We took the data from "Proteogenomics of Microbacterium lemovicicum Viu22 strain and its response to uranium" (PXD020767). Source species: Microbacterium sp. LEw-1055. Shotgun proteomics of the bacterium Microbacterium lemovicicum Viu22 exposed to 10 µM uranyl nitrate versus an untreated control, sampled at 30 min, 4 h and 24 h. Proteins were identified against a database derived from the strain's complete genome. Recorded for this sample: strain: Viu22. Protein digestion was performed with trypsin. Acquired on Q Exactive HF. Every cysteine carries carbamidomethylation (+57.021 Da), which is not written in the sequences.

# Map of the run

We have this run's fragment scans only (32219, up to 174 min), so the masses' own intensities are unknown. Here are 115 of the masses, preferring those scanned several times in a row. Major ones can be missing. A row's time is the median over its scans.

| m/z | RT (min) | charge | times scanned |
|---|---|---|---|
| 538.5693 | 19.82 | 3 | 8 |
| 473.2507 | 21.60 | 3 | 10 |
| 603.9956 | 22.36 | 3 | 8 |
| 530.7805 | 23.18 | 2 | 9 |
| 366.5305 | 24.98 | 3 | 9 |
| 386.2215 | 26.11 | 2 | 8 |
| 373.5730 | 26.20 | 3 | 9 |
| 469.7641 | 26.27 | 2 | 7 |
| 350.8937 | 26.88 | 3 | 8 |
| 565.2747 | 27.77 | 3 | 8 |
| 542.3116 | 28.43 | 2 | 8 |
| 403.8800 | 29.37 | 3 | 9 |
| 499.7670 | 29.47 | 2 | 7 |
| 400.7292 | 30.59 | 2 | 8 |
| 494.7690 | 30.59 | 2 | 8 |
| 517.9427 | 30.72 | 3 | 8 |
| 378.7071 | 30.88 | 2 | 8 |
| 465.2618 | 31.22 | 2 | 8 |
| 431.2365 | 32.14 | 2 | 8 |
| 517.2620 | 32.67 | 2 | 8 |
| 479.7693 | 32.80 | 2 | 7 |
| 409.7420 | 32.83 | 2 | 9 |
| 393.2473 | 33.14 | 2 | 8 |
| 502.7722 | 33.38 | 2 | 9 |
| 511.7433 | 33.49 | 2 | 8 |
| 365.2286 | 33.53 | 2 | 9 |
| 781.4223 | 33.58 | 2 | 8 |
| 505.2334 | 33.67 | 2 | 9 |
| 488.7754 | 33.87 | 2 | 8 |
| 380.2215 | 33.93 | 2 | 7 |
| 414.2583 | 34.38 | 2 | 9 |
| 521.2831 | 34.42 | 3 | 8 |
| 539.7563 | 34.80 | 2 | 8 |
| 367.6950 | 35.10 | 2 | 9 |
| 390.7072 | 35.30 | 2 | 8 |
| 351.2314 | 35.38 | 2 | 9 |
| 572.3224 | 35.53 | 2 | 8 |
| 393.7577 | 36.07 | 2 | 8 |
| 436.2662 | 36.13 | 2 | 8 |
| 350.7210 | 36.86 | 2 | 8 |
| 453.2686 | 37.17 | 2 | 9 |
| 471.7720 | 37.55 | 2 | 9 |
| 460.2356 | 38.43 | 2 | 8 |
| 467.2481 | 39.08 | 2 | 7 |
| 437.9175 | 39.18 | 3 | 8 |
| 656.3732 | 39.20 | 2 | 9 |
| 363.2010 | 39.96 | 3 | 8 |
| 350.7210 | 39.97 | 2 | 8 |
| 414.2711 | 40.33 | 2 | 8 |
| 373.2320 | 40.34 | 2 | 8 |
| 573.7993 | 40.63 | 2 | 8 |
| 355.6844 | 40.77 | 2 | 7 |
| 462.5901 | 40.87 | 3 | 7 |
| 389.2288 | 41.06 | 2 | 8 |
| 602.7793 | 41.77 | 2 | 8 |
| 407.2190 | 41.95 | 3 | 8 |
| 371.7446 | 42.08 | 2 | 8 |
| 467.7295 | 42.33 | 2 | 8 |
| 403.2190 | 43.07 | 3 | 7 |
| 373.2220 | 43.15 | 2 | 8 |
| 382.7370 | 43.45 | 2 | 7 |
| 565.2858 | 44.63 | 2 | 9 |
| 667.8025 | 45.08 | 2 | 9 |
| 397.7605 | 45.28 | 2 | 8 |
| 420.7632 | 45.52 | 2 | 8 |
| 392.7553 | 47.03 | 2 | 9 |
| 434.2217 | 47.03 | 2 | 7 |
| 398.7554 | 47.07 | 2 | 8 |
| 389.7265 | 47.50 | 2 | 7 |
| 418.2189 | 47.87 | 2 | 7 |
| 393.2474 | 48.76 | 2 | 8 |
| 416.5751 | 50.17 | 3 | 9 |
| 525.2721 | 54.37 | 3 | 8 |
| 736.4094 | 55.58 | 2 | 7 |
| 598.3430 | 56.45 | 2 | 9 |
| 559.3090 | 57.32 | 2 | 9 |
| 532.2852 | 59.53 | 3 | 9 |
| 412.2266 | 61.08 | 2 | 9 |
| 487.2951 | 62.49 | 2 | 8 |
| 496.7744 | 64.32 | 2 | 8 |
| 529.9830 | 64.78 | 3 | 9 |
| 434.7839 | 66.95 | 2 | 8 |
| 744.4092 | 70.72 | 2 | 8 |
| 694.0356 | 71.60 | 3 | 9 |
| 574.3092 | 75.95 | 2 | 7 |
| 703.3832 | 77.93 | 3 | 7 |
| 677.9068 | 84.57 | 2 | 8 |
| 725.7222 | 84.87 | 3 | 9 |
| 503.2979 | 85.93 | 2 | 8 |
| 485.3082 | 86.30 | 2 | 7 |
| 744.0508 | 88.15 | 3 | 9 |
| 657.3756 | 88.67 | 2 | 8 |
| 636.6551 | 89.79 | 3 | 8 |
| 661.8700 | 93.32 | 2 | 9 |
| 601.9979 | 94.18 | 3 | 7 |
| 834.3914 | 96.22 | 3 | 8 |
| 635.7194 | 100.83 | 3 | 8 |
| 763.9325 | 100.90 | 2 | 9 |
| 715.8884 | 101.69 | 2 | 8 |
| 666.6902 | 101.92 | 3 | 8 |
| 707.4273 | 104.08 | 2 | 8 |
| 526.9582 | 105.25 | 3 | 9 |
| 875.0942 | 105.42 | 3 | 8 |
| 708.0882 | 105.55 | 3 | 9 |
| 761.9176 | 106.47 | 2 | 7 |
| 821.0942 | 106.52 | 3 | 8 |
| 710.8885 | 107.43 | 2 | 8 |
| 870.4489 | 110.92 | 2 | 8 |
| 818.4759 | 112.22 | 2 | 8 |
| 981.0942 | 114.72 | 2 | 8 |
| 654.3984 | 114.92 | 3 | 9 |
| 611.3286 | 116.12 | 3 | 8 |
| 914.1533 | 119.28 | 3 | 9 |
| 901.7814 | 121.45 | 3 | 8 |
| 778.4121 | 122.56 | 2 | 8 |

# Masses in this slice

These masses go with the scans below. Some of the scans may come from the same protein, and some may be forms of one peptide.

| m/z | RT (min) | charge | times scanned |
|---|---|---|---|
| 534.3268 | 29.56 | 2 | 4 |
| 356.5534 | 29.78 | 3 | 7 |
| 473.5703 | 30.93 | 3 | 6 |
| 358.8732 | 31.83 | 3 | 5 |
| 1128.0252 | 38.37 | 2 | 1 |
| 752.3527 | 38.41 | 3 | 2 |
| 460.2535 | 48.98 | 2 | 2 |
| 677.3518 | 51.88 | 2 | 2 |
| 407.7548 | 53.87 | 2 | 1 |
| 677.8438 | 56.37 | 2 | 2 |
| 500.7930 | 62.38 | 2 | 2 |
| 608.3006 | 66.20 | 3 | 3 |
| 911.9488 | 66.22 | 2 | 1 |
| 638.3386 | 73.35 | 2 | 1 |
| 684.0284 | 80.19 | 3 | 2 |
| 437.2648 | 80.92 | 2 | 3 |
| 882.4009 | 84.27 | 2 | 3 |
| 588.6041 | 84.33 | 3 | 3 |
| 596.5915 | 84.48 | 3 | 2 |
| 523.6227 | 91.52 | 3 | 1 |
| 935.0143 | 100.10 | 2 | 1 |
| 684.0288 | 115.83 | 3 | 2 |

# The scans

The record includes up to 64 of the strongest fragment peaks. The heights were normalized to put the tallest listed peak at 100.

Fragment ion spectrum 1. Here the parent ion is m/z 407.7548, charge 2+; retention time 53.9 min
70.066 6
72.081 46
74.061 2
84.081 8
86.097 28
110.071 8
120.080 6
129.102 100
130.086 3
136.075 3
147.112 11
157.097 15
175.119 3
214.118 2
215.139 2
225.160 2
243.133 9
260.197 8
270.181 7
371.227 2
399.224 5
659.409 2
Proposed sequence: GVGVLEIK
Chance of being right: 0.95
Identified fragments: 147.112 (y1 +K), 260.197 (y2 +I), 157.097 (b2 +GV), 214.118 (b3 +G), 130.086 (y1-NH3), 371.227 (y3-H2O), 129.102 (a2), 215.139 (LE-CO internal), 243.133 (LE internal), 270.181 (GVL internal), 399.224 (GVLE internal), 72.081 (immonium V), 84.081 (immonium K-NH3), 86.097 (immonium L/I)

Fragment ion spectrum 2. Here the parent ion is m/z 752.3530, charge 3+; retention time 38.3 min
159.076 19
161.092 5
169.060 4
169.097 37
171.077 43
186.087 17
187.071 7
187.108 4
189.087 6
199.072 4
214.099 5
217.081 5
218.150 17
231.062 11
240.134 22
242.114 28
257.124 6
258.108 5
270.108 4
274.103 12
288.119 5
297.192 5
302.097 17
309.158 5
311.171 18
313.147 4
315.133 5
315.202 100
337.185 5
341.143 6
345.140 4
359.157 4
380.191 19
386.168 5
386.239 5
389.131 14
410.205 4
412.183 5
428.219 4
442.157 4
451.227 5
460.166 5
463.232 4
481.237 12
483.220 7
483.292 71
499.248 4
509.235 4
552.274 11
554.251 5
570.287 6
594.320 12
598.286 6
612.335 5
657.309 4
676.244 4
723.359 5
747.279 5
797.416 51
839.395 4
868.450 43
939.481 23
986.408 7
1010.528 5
Proposed sequence: TSAPAAASEASADDAAAGQEPAPAK
Chance of being right: 0.99
Identified fragments: 218.150 (y2 +AK), 315.202 (y3 +P), 386.239 (y4 +A), 483.292 (y5 +P), 612.335 (y6 +E), 797.416 (y8 +GQ), 868.450 (y9 +A), 939.481 (y10 +A), 1010.528 (y11 +A), 189.087 (b2 +TS), 428.219 (b5 +APA), 499.248 (b6 +A), 570.287 (b7 +A), 297.192 (y3-H2O), 594.320 (y6-H2O), 723.359 (y7-NH3), 171.077 (b2-H2O), 242.114 (b3-H2O), 410.205 (b5-H2O), 481.237 (b6-H2O), 552.274 (b7-H2O), 839.395 (b10-H2O), 161.092 (a2), 159.076 (SA internal), 169.097 (AP internal), 186.087 (GQ internal), 187.071 (AD internal), 199.072 (SE-H2O internal), 217.081 (SE internal), 231.062 (DD internal), 240.134 (APA internal), 257.124 (AGQ internal), 258.108 (QE internal), 270.108 (ASE-H2O internal), 274.103 (SAD internal), 288.119 (ASE internal), 302.097 (ADD internal), 311.171 (APAA internal), 337.185 (PAPA internal), 345.140 (ASAD internal), 359.157 (AASE internal), 386.168 (AGQE internal), 389.131 (SADD internal), 412.183 (GQEP internal)

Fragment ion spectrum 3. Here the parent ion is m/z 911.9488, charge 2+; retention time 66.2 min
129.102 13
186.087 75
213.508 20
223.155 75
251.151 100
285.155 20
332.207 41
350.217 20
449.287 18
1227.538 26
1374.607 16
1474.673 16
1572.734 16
Proposed sequence: HLVVFPMYTQNGSSSR
Chance of being right: 0.90
Identified fragments: 1227.538 (y11), 1374.607 (y12 +F), 1572.734 (y14 +VV), 251.151 (b2 +HL), 350.217 (b3 +V), 449.287 (b4 +V), 332.207 (b3-H2O), 223.155 (a2)

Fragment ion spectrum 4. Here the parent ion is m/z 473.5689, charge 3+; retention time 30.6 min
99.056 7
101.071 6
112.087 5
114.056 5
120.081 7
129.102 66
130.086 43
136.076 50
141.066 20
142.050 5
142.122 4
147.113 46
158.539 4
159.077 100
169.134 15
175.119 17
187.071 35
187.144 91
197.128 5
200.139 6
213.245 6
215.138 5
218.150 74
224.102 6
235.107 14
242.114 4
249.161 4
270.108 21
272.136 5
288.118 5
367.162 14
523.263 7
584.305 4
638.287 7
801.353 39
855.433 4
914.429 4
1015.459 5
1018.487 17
Proposed sequence: DATIYDRPGPDAK
Chance of being right: 0.99
Identified fragments: 147.113 (y1 +K), 218.150 (y2 +A), 584.305 (y6), 855.433 (y8 +DR), 1018.487 (y9 +Y), 187.071 (b2 +DA), 288.118 (b3 +T), 129.102 (y1-H2O), 130.086 (y1-NH3), 200.139 (y2-H2O), 270.108 (b3-H2O), 914.429 (b8-H2O), 159.077 (a2), 187.144 (TI-CO internal), 197.128 (TI-H2O internal), 215.138 (TI internal), 272.136 (DR internal), 367.162 (PGPD internal), 112.087 (immonium R-NH3), 136.076 (immonium Y)

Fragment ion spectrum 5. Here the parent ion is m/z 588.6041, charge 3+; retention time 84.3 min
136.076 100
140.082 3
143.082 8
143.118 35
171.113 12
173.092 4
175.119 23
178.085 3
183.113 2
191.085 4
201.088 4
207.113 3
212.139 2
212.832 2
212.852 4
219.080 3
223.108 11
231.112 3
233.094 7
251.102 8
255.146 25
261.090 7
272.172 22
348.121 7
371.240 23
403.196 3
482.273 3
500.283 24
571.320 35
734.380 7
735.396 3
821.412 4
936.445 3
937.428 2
Proposed sequence: AVYSMEFDSYAEVPR
Chance of being right: 0.99
Identified fragments: 175.119 (y1 +R), 272.172 (y2 +P), 371.240 (y3 +V), 500.283 (y4 +E), 571.320 (y5 +A), 734.380 (y6 +Y), 821.412 (y7 +S), 936.445 (y8 +D), 171.113 (b2 +AV), 255.146 (y2-NH3), 482.273 (y4-H2O), 403.196 (b4-H2O), 143.118 (a2), 173.092 (AE-CO internal), 191.085 (SM-CO internal), 201.088 (AE internal), 219.080 (SM internal), 223.108 (YS-CO internal), 233.094 (ME-CO internal), 251.102 (YS internal), 261.090 (ME internal), 348.121 (SME internal), 136.076 (immonium Y)

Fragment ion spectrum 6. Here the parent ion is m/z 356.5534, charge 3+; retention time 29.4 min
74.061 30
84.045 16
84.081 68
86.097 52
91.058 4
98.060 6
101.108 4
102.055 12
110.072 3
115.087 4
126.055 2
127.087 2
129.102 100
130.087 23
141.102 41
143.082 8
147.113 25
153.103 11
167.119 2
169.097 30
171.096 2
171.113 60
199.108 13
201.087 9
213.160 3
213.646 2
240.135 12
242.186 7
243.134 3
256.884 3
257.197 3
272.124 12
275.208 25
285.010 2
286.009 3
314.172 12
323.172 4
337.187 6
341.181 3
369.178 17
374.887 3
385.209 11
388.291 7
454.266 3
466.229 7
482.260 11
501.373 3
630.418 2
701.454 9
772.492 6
Proposed sequence: TPPAAELIKK
Chance of being right: 0.99
Identified fragments: 147.113 (y1 +K), 74.061 (y1++), 275.208 (y2 +K), 388.291 (y3 +I), 501.373 (y4 +L), 630.418 (y5 +E), 701.454 (y6 +A), 772.492 (y7 +A), 199.108 (b2 +TP), 129.102 (y1-H2O), 130.087 (y1-NH3), 257.197 (y2-H2O), 171.113 (a2), 240.135 (PAA internal), 272.124 (AAE internal), 314.172 (AEL internal), 337.187 (PPAA internal), 369.178 (PAAE internal), 385.209 (AAEL internal), 466.229 (PPAAE internal), 482.260 (PAAEL internal), 84.045 (immonium E-H2O), 84.081 (immonium K-NH3), 86.097 (immonium L/I), 101.108 (immonium K), 102.055 (immonium E)

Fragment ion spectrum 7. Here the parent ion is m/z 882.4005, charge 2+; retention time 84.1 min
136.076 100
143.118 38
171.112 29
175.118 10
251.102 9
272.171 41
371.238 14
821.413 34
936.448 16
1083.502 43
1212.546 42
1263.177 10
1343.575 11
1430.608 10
Same neutral mass as scan 5, in a different charge state and at about the same time. Recurring here: scan 5's b2, y1, y2, y3, y7 and y8.
Proposed sequence: AVYSMEFDSYAEVPR
Chance of being right: 0.99
Identified fragments: 175.118 (y1 +R), 272.171 (y2 +P), 371.238 (y3 +V), 821.413 (y7), 936.448 (y8 +D), 1083.502 (y9 +F), 1212.546 (y10 +E), 1343.575 (y11 +M), 1430.608 (y12 +S), 171.112 (b2 +AV), 143.118 (a2), 251.102 (YS internal), 136.076 (immonium Y)

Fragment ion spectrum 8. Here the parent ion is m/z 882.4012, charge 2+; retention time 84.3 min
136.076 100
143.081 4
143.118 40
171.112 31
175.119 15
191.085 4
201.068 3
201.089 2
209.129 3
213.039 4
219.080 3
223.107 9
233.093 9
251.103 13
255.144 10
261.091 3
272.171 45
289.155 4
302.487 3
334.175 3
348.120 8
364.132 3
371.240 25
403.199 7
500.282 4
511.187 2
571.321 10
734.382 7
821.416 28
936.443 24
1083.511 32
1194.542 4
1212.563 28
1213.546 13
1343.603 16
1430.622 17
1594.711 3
The same precursor as scan 7 and at about the same time. Shared peaks include scan 7's y2, y3, y7, y8, y9, y10, y11 and y12.
Proposed sequence: AVYSMEFDSYAEVPR
Chance of being right: 0.99
Identified fragments: 175.119 (y1 +R), 272.171 (y2 +P), 371.240 (y3 +V), 500.282 (y4 +E), 571.321 (y5 +A), 734.382 (y6 +Y), 821.416 (y7 +S), 936.443 (y8 +D), 1083.511 (y9 +F), 1212.563 (y10 +E), 1343.603 (y11 +M), 1430.622 (y12 +S), 171.112 (b2 +AV), 334.175 (b3 +Y), 255.144 (y2-NH3), 1194.542 (y10-H2O), 403.199 (b4-H2O), 143.118 (a2), 191.085 (SM-CO internal), 201.068 (SM-H2O internal), 201.089 (AE internal), 219.080 (SM internal), 223.107 (YS-CO internal), 233.093 (ME-CO internal), 251.103 (YS internal), 261.091 (ME internal), 348.120 (SME internal), 511.187 (YSME internal), 136.076 (immonium Y)

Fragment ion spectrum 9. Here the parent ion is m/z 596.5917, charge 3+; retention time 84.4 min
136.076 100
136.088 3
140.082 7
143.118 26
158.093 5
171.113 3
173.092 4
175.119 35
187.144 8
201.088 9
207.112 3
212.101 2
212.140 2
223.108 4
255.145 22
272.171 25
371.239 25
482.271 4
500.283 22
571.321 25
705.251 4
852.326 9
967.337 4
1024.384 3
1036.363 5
Relative to scan 5, the neutral mass is about 23.96 Da heavier. Shared peaks include scan 5's b2, y1, y2, y3, y4 and y5.
Proposed sequence: AVYSMEFDSYAEVPR, carrying an aluminium ion in place of three protons (+23.958 Da) at an undetermined site
Chance of being right: 0.90
Identified fragments: 175.119 (y1 +R), 272.171 (y2 +P), 371.239 (y3 +V), 500.283 (y4 +E), 571.321 (y5 +A), 171.113 (b2 +AV), 705.251 (b6), 852.326 (b7 +F), 967.337 (b8 +D), 158.093 (y1-NH3), 255.145 (y2-NH3), 482.271 (y4-H2O), 1036.363 (b9-H2O), 143.118 (a2), 173.092 (AE-CO internal), 201.088 (AE internal), 136.076 (immonium Y)

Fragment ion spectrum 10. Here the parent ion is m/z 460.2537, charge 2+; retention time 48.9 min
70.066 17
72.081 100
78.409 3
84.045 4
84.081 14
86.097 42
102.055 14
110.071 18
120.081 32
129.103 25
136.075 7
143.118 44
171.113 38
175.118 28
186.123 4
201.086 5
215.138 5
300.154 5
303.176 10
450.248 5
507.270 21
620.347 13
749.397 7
Proposed sequence: VAELGFGAR
Chance of being right: 0.99
Identified fragments: 175.118 (y1 +R), 303.176 (y3 +GA), 450.248 (y4 +F), 507.270 (y5 +G), 620.347 (y6 +L), 749.397 (y7 +E), 171.113 (b2 +VA), 300.154 (b3 +E), 143.118 (a2), 201.086 (AE internal), 72.081 (immonium V), 84.045 (immonium E-H2O), 86.097 (immonium L/I), 102.055 (immonium E), 120.081 (immonium F)

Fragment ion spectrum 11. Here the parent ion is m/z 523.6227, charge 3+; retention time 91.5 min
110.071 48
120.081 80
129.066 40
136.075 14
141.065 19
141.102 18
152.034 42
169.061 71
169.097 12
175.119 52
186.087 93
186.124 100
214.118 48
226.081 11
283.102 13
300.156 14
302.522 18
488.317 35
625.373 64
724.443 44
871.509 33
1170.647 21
Proposed sequence: GQNVADLFVHTLVR
Chance of being right: 0.99
Identified fragments: 175.119 (y1 +R), 488.317 (y4 +TLV), 625.373 (y5 +H), 724.443 (y6 +V), 871.509 (y7 +F), 1170.647 (y10 +ADL), 186.087 (b2 +GQ), 169.061 (b2-NH3), 283.102 (b3-NH3), 186.124 (NV-CO internal), 214.118 (NV internal), 300.156 (ADL internal), 110.071 (immonium H), 120.081 (immonium F)

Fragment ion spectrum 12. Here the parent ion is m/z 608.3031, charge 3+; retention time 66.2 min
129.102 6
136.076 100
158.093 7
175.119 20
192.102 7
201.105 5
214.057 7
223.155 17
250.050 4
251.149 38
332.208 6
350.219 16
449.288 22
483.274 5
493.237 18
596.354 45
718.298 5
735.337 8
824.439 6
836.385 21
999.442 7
The same neutral mass as scan 3, in a different charge state and at about the same time. Recurring here: scan 3's b2, b3 and b4.
Proposed sequence: HLVVFPMYTQNGSSSR
Chance of being right: 0.99
Identified fragments: 175.119 (y1 +R), 493.237 (y5), 735.337 (y7 +QN), 836.385 (y8 +T), 999.442 (y9 +Y), 251.149 (b2 +HL), 350.219 (b3 +V), 449.288 (b4 +V), 596.354 (b5 +F), 824.439 (b7 +PM), 158.093 (y1-NH3), 332.208 (b3-H2O), 223.155 (a2), 136.076 (immonium Y)

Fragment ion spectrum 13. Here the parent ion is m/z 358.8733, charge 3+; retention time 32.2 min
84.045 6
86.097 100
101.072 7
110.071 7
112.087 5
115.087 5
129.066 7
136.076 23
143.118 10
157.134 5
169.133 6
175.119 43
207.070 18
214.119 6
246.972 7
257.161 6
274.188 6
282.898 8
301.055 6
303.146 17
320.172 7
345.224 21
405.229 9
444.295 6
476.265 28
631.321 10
Proposed sequence: YRPVDVAVR
Chance of being right: 0.99
Identified fragments: 175.119 (y1 +R), 274.188 (y2 +V), 345.224 (y3 +A), 444.295 (y4 +V), 320.172 (b2 +YR), 631.321 (b5 +PVD), 257.161 (y2-NH3), 303.146 (b2-NH3), 112.087 (immonium R-NH3), 136.076 (immonium Y)

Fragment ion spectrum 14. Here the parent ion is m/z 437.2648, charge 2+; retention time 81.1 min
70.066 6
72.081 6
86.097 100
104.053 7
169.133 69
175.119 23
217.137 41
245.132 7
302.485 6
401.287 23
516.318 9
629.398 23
Proposed sequence: IMLDLIR
Chance of being right: 0.99
Identified fragments: 175.119 (y1 +R), 401.287 (y3 +LI), 516.318 (y4 +D), 629.398 (y5 +L), 245.132 (b2 +IM), 217.137 (a2), 86.097 (immonium L/I), 104.053 (immonium M)

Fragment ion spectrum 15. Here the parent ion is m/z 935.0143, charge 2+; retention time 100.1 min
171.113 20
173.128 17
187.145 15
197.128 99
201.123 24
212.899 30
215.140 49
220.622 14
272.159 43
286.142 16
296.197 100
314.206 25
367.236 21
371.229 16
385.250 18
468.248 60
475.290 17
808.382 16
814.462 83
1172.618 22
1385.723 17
Proposed sequence: ITVAVDVDELPLEQVTK
Chance of being right: 0.90
Identified fragments: 475.290 (y4), 814.462 (y7 +PLE), 1385.723 (y12), 215.140 (b2 +IT), 314.206 (b3 +V), 385.250 (b4 +A), 197.128 (b2-H2O), 296.197 (b3-H2O), 367.236 (b4-H2O), 187.145 (a2), 171.113 (VA internal), 173.128 (TV-CO internal), 201.123 (TV internal), 272.159 (TVA internal), 286.142 (AVD internal), 371.229 (TVAV internal), 468.248 (PLEQ internal)

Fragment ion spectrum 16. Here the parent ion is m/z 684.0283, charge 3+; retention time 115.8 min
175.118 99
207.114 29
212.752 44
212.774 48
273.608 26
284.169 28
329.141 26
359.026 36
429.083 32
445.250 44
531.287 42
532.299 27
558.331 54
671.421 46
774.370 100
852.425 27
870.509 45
Proposed sequence: MPLVGPDAAADAAAQLLAAQR
Chance of being right: 0.90
Identified fragments: 175.118 (y1 +R), 445.250 (y4 +AAQ), 558.331 (y5 +L), 671.421 (y6 +L), 870.509 (y8 +AQ), 852.425 (b9)

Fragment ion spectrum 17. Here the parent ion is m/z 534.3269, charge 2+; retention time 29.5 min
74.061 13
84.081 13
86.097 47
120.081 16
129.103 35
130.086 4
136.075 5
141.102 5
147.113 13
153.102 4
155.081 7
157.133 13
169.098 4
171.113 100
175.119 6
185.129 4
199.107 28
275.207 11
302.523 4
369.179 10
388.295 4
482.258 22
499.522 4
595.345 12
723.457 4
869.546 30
The same neutral mass as scan 6, in a different charge state and at about the same time. The peaks in common include that scan's b2, y1, y2 and y3.
Proposed sequence: TPPAAELIKK
Chance of being right: 0.90
Identified fragments: 147.113 (y1 +K), 275.207 (y2 +K), 388.295 (y3 +I), 869.546 (y8), 199.107 (b2 +TP), 129.103 (y1-H2O), 130.086 (y1-NH3), 74.061 (a1), 171.113 (a2), 141.102 (PA-CO internal), 169.098 (PA internal), 369.179 (PAAE internal), 482.258 (PAAEL internal), 595.345 (PAAELI internal), 84.081 (immonium K-NH3), 86.097 (immonium L/I)

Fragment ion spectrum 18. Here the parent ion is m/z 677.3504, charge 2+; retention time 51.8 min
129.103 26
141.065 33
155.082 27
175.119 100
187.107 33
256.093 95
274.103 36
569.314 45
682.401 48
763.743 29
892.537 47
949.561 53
Proposed sequence: GTDMGPLITGVHR
Chance of being right: 0.99
Identified fragments: 175.119 (y1 +R), 569.314 (y5), 682.401 (y6 +I), 892.537 (y8 +PL), 949.561 (y9 +G), 274.103 (b3 +GTD), 141.065 (b2-H2O), 256.093 (b3-H2O), 155.082 (GP internal)

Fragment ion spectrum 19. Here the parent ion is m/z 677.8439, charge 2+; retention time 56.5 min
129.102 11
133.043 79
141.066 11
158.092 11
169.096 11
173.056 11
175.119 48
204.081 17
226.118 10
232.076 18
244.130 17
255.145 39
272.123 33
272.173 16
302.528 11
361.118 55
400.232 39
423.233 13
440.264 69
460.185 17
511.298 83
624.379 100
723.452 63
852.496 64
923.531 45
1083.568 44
Proposed sequence: DGVCAEVIAPAPR
Chance of being right: 0.99
Identified fragments: 175.119 (y1 +R), 272.173 (y2 +P), 440.264 (y4 +PA), 511.298 (y5 +A), 624.379 (y6 +I), 723.452 (y7 +V), 852.496 (y8 +E), 923.531 (y9 +A), 1083.568 (y10 +C), 173.056 (b2 +DG), 272.123 (b3 +V), 158.092 (y1-NH3), 255.145 (y2-NH3), 423.233 (y4-NH3), 244.130 (a3), 169.096 (AP internal), 204.081 (CA-CO internal), 232.076 (CA internal), 361.118 (CAE internal), 460.185 (VCAE internal), 133.043 (immonium C(cam))

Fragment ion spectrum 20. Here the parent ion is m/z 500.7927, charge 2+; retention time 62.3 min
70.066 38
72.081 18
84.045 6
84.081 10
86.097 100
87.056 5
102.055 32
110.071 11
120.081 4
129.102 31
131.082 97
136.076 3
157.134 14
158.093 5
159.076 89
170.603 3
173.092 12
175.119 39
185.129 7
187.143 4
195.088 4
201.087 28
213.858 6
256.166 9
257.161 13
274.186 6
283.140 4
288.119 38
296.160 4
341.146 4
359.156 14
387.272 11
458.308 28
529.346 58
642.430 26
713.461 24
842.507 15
Proposed sequence: SAEAIAALVR
Chance of being right: 0.99
Identified fragments: 175.119 (y1 +R), 274.186 (y2 +V), 387.272 (y3 +L), 458.308 (y4 +A), 529.346 (y5 +A), 642.430 (y6 +I), 713.461 (y7 +A), 842.507 (y8 +E), 159.076 (b2 +SA), 288.119 (b3 +E), 359.156 (b4 +A), 158.093 (y1-NH3), 257.161 (y2-NH3), 341.146 (b4-H2O), 131.082 (a2), 157.134 (AI-CO internal), 173.092 (AE-CO internal), 185.129 (AI internal), 201.087 (AE internal), 256.166 (AIA internal), 72.081 (immonium V), 84.045 (immonium E-H2O), 86.097 (immonium L/I), 102.055 (immonium E)

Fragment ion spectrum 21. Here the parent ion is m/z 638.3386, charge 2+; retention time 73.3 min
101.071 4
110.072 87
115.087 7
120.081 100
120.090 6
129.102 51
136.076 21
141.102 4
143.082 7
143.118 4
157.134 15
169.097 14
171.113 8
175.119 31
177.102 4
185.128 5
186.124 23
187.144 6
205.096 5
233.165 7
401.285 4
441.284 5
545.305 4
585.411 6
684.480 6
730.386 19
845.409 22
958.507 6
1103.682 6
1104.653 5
Proposed sequence: LGFLDGQIQER
Chance of being right: 0.99
Identified fragments: 175.119 (y1 +R), 545.305 (y4 +IQE), 730.386 (y6 +GQ), 845.409 (y7 +D), 958.507 (y8 +L), 171.113 (b2 +LG), 143.118 (a2), 101.071 (immonium Q), 120.081 (immonium F)

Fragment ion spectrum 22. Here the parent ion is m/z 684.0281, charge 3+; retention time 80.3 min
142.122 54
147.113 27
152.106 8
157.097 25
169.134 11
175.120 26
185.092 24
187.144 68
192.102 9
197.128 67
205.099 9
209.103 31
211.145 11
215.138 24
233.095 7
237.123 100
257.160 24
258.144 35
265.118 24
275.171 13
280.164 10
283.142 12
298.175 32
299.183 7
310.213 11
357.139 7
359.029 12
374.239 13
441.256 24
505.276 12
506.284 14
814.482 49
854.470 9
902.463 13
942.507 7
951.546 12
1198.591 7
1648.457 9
Proposed sequence: ITTYFDGTTVHPLVMVQK
Chance of being right: 0.90
Identified fragments: 147.113 (y1 +K), 275.171 (y2 +Q), 374.239 (y3 +V), 505.276 (y4 +M), 814.482 (y7 +PLV), 951.546 (y8 +H), 215.138 (b2 +IT), 257.160 (y2-H2O), 258.144 (y2-NH3), 197.128 (b2-H2O), 298.175 (b3-H2O), 187.144 (a2), 211.145 (PL internal), 237.123 (TY-CO internal), 265.118 (TY internal), 310.213 (PLV internal)

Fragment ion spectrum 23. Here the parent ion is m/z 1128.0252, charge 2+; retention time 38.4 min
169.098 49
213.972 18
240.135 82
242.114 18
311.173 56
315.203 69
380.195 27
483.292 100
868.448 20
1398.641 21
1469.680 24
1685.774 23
Same neutral mass as scan 2, at another charge and at about the same time. The peaks in common include scan 2's y3, y5 and y9.
Proposed sequence: TSAPAAASEASADDAAAGQEPAPAK
Chance of being right: 0.90
Identified fragments: 315.203 (y3 +PAK), 483.292 (y5 +PA), 868.448 (y9), 1398.641 (y15), 1469.680 (y16 +A), 1685.774 (y18 +SE), 242.114 (b3-H2O), 169.098 (AP internal), 240.135 (APA internal), 311.173 (APAA internal)

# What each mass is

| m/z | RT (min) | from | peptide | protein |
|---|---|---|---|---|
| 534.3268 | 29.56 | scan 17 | TPPAAELIKK | rplK |
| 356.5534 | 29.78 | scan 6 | TPPAAELIKK | rplK |
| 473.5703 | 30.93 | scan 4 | DATIYDRPGPDAK | - |
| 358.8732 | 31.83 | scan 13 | YRPVDVAVR | Uncharacterized protein (A0A4Y3QQ54) |
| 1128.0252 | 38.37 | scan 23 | TSAPAAASEASADDAAAGQEPAPAK | - |
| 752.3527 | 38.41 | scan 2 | TSAPAAASEASADDAAAGQEPAPAK | - |
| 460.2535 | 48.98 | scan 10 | VAELGFGAR | - |
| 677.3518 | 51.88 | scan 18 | GTDMGPLITGVHR | - |
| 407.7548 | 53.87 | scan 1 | GVGVLEIK | - |
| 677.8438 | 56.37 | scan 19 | DGVCAEVIAPAPR | - |
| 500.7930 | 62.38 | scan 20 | SAEAIAALVR | - |
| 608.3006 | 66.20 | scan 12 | HLVVFPMYTQNGSSSR | - |
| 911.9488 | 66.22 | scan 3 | HLVVFPMYTQNGSSSR | - |
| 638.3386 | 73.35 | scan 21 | LGFLDGQIQER | - |
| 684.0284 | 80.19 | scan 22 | ITTYFDGTTVHPLVMVQK | - |
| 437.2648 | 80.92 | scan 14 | IMLDLIR | - |
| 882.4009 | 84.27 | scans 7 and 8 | AVYSMEFDSYAEVPR | - |
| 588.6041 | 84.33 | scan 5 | AVYSMEFDSYAEVPR | - |
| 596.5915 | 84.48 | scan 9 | AVYSMEFDSYAEVPR and an aluminium ion in place of three protons (+23.958 Da), position not fixed by the fragments | - |
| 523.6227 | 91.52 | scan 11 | GQNVADLFVHTLVR | - |
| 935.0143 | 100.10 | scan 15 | ITVAVDVDELPLEQVTK | - |
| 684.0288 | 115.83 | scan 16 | MPLVGPDAAADAAAQLLAAQR | - |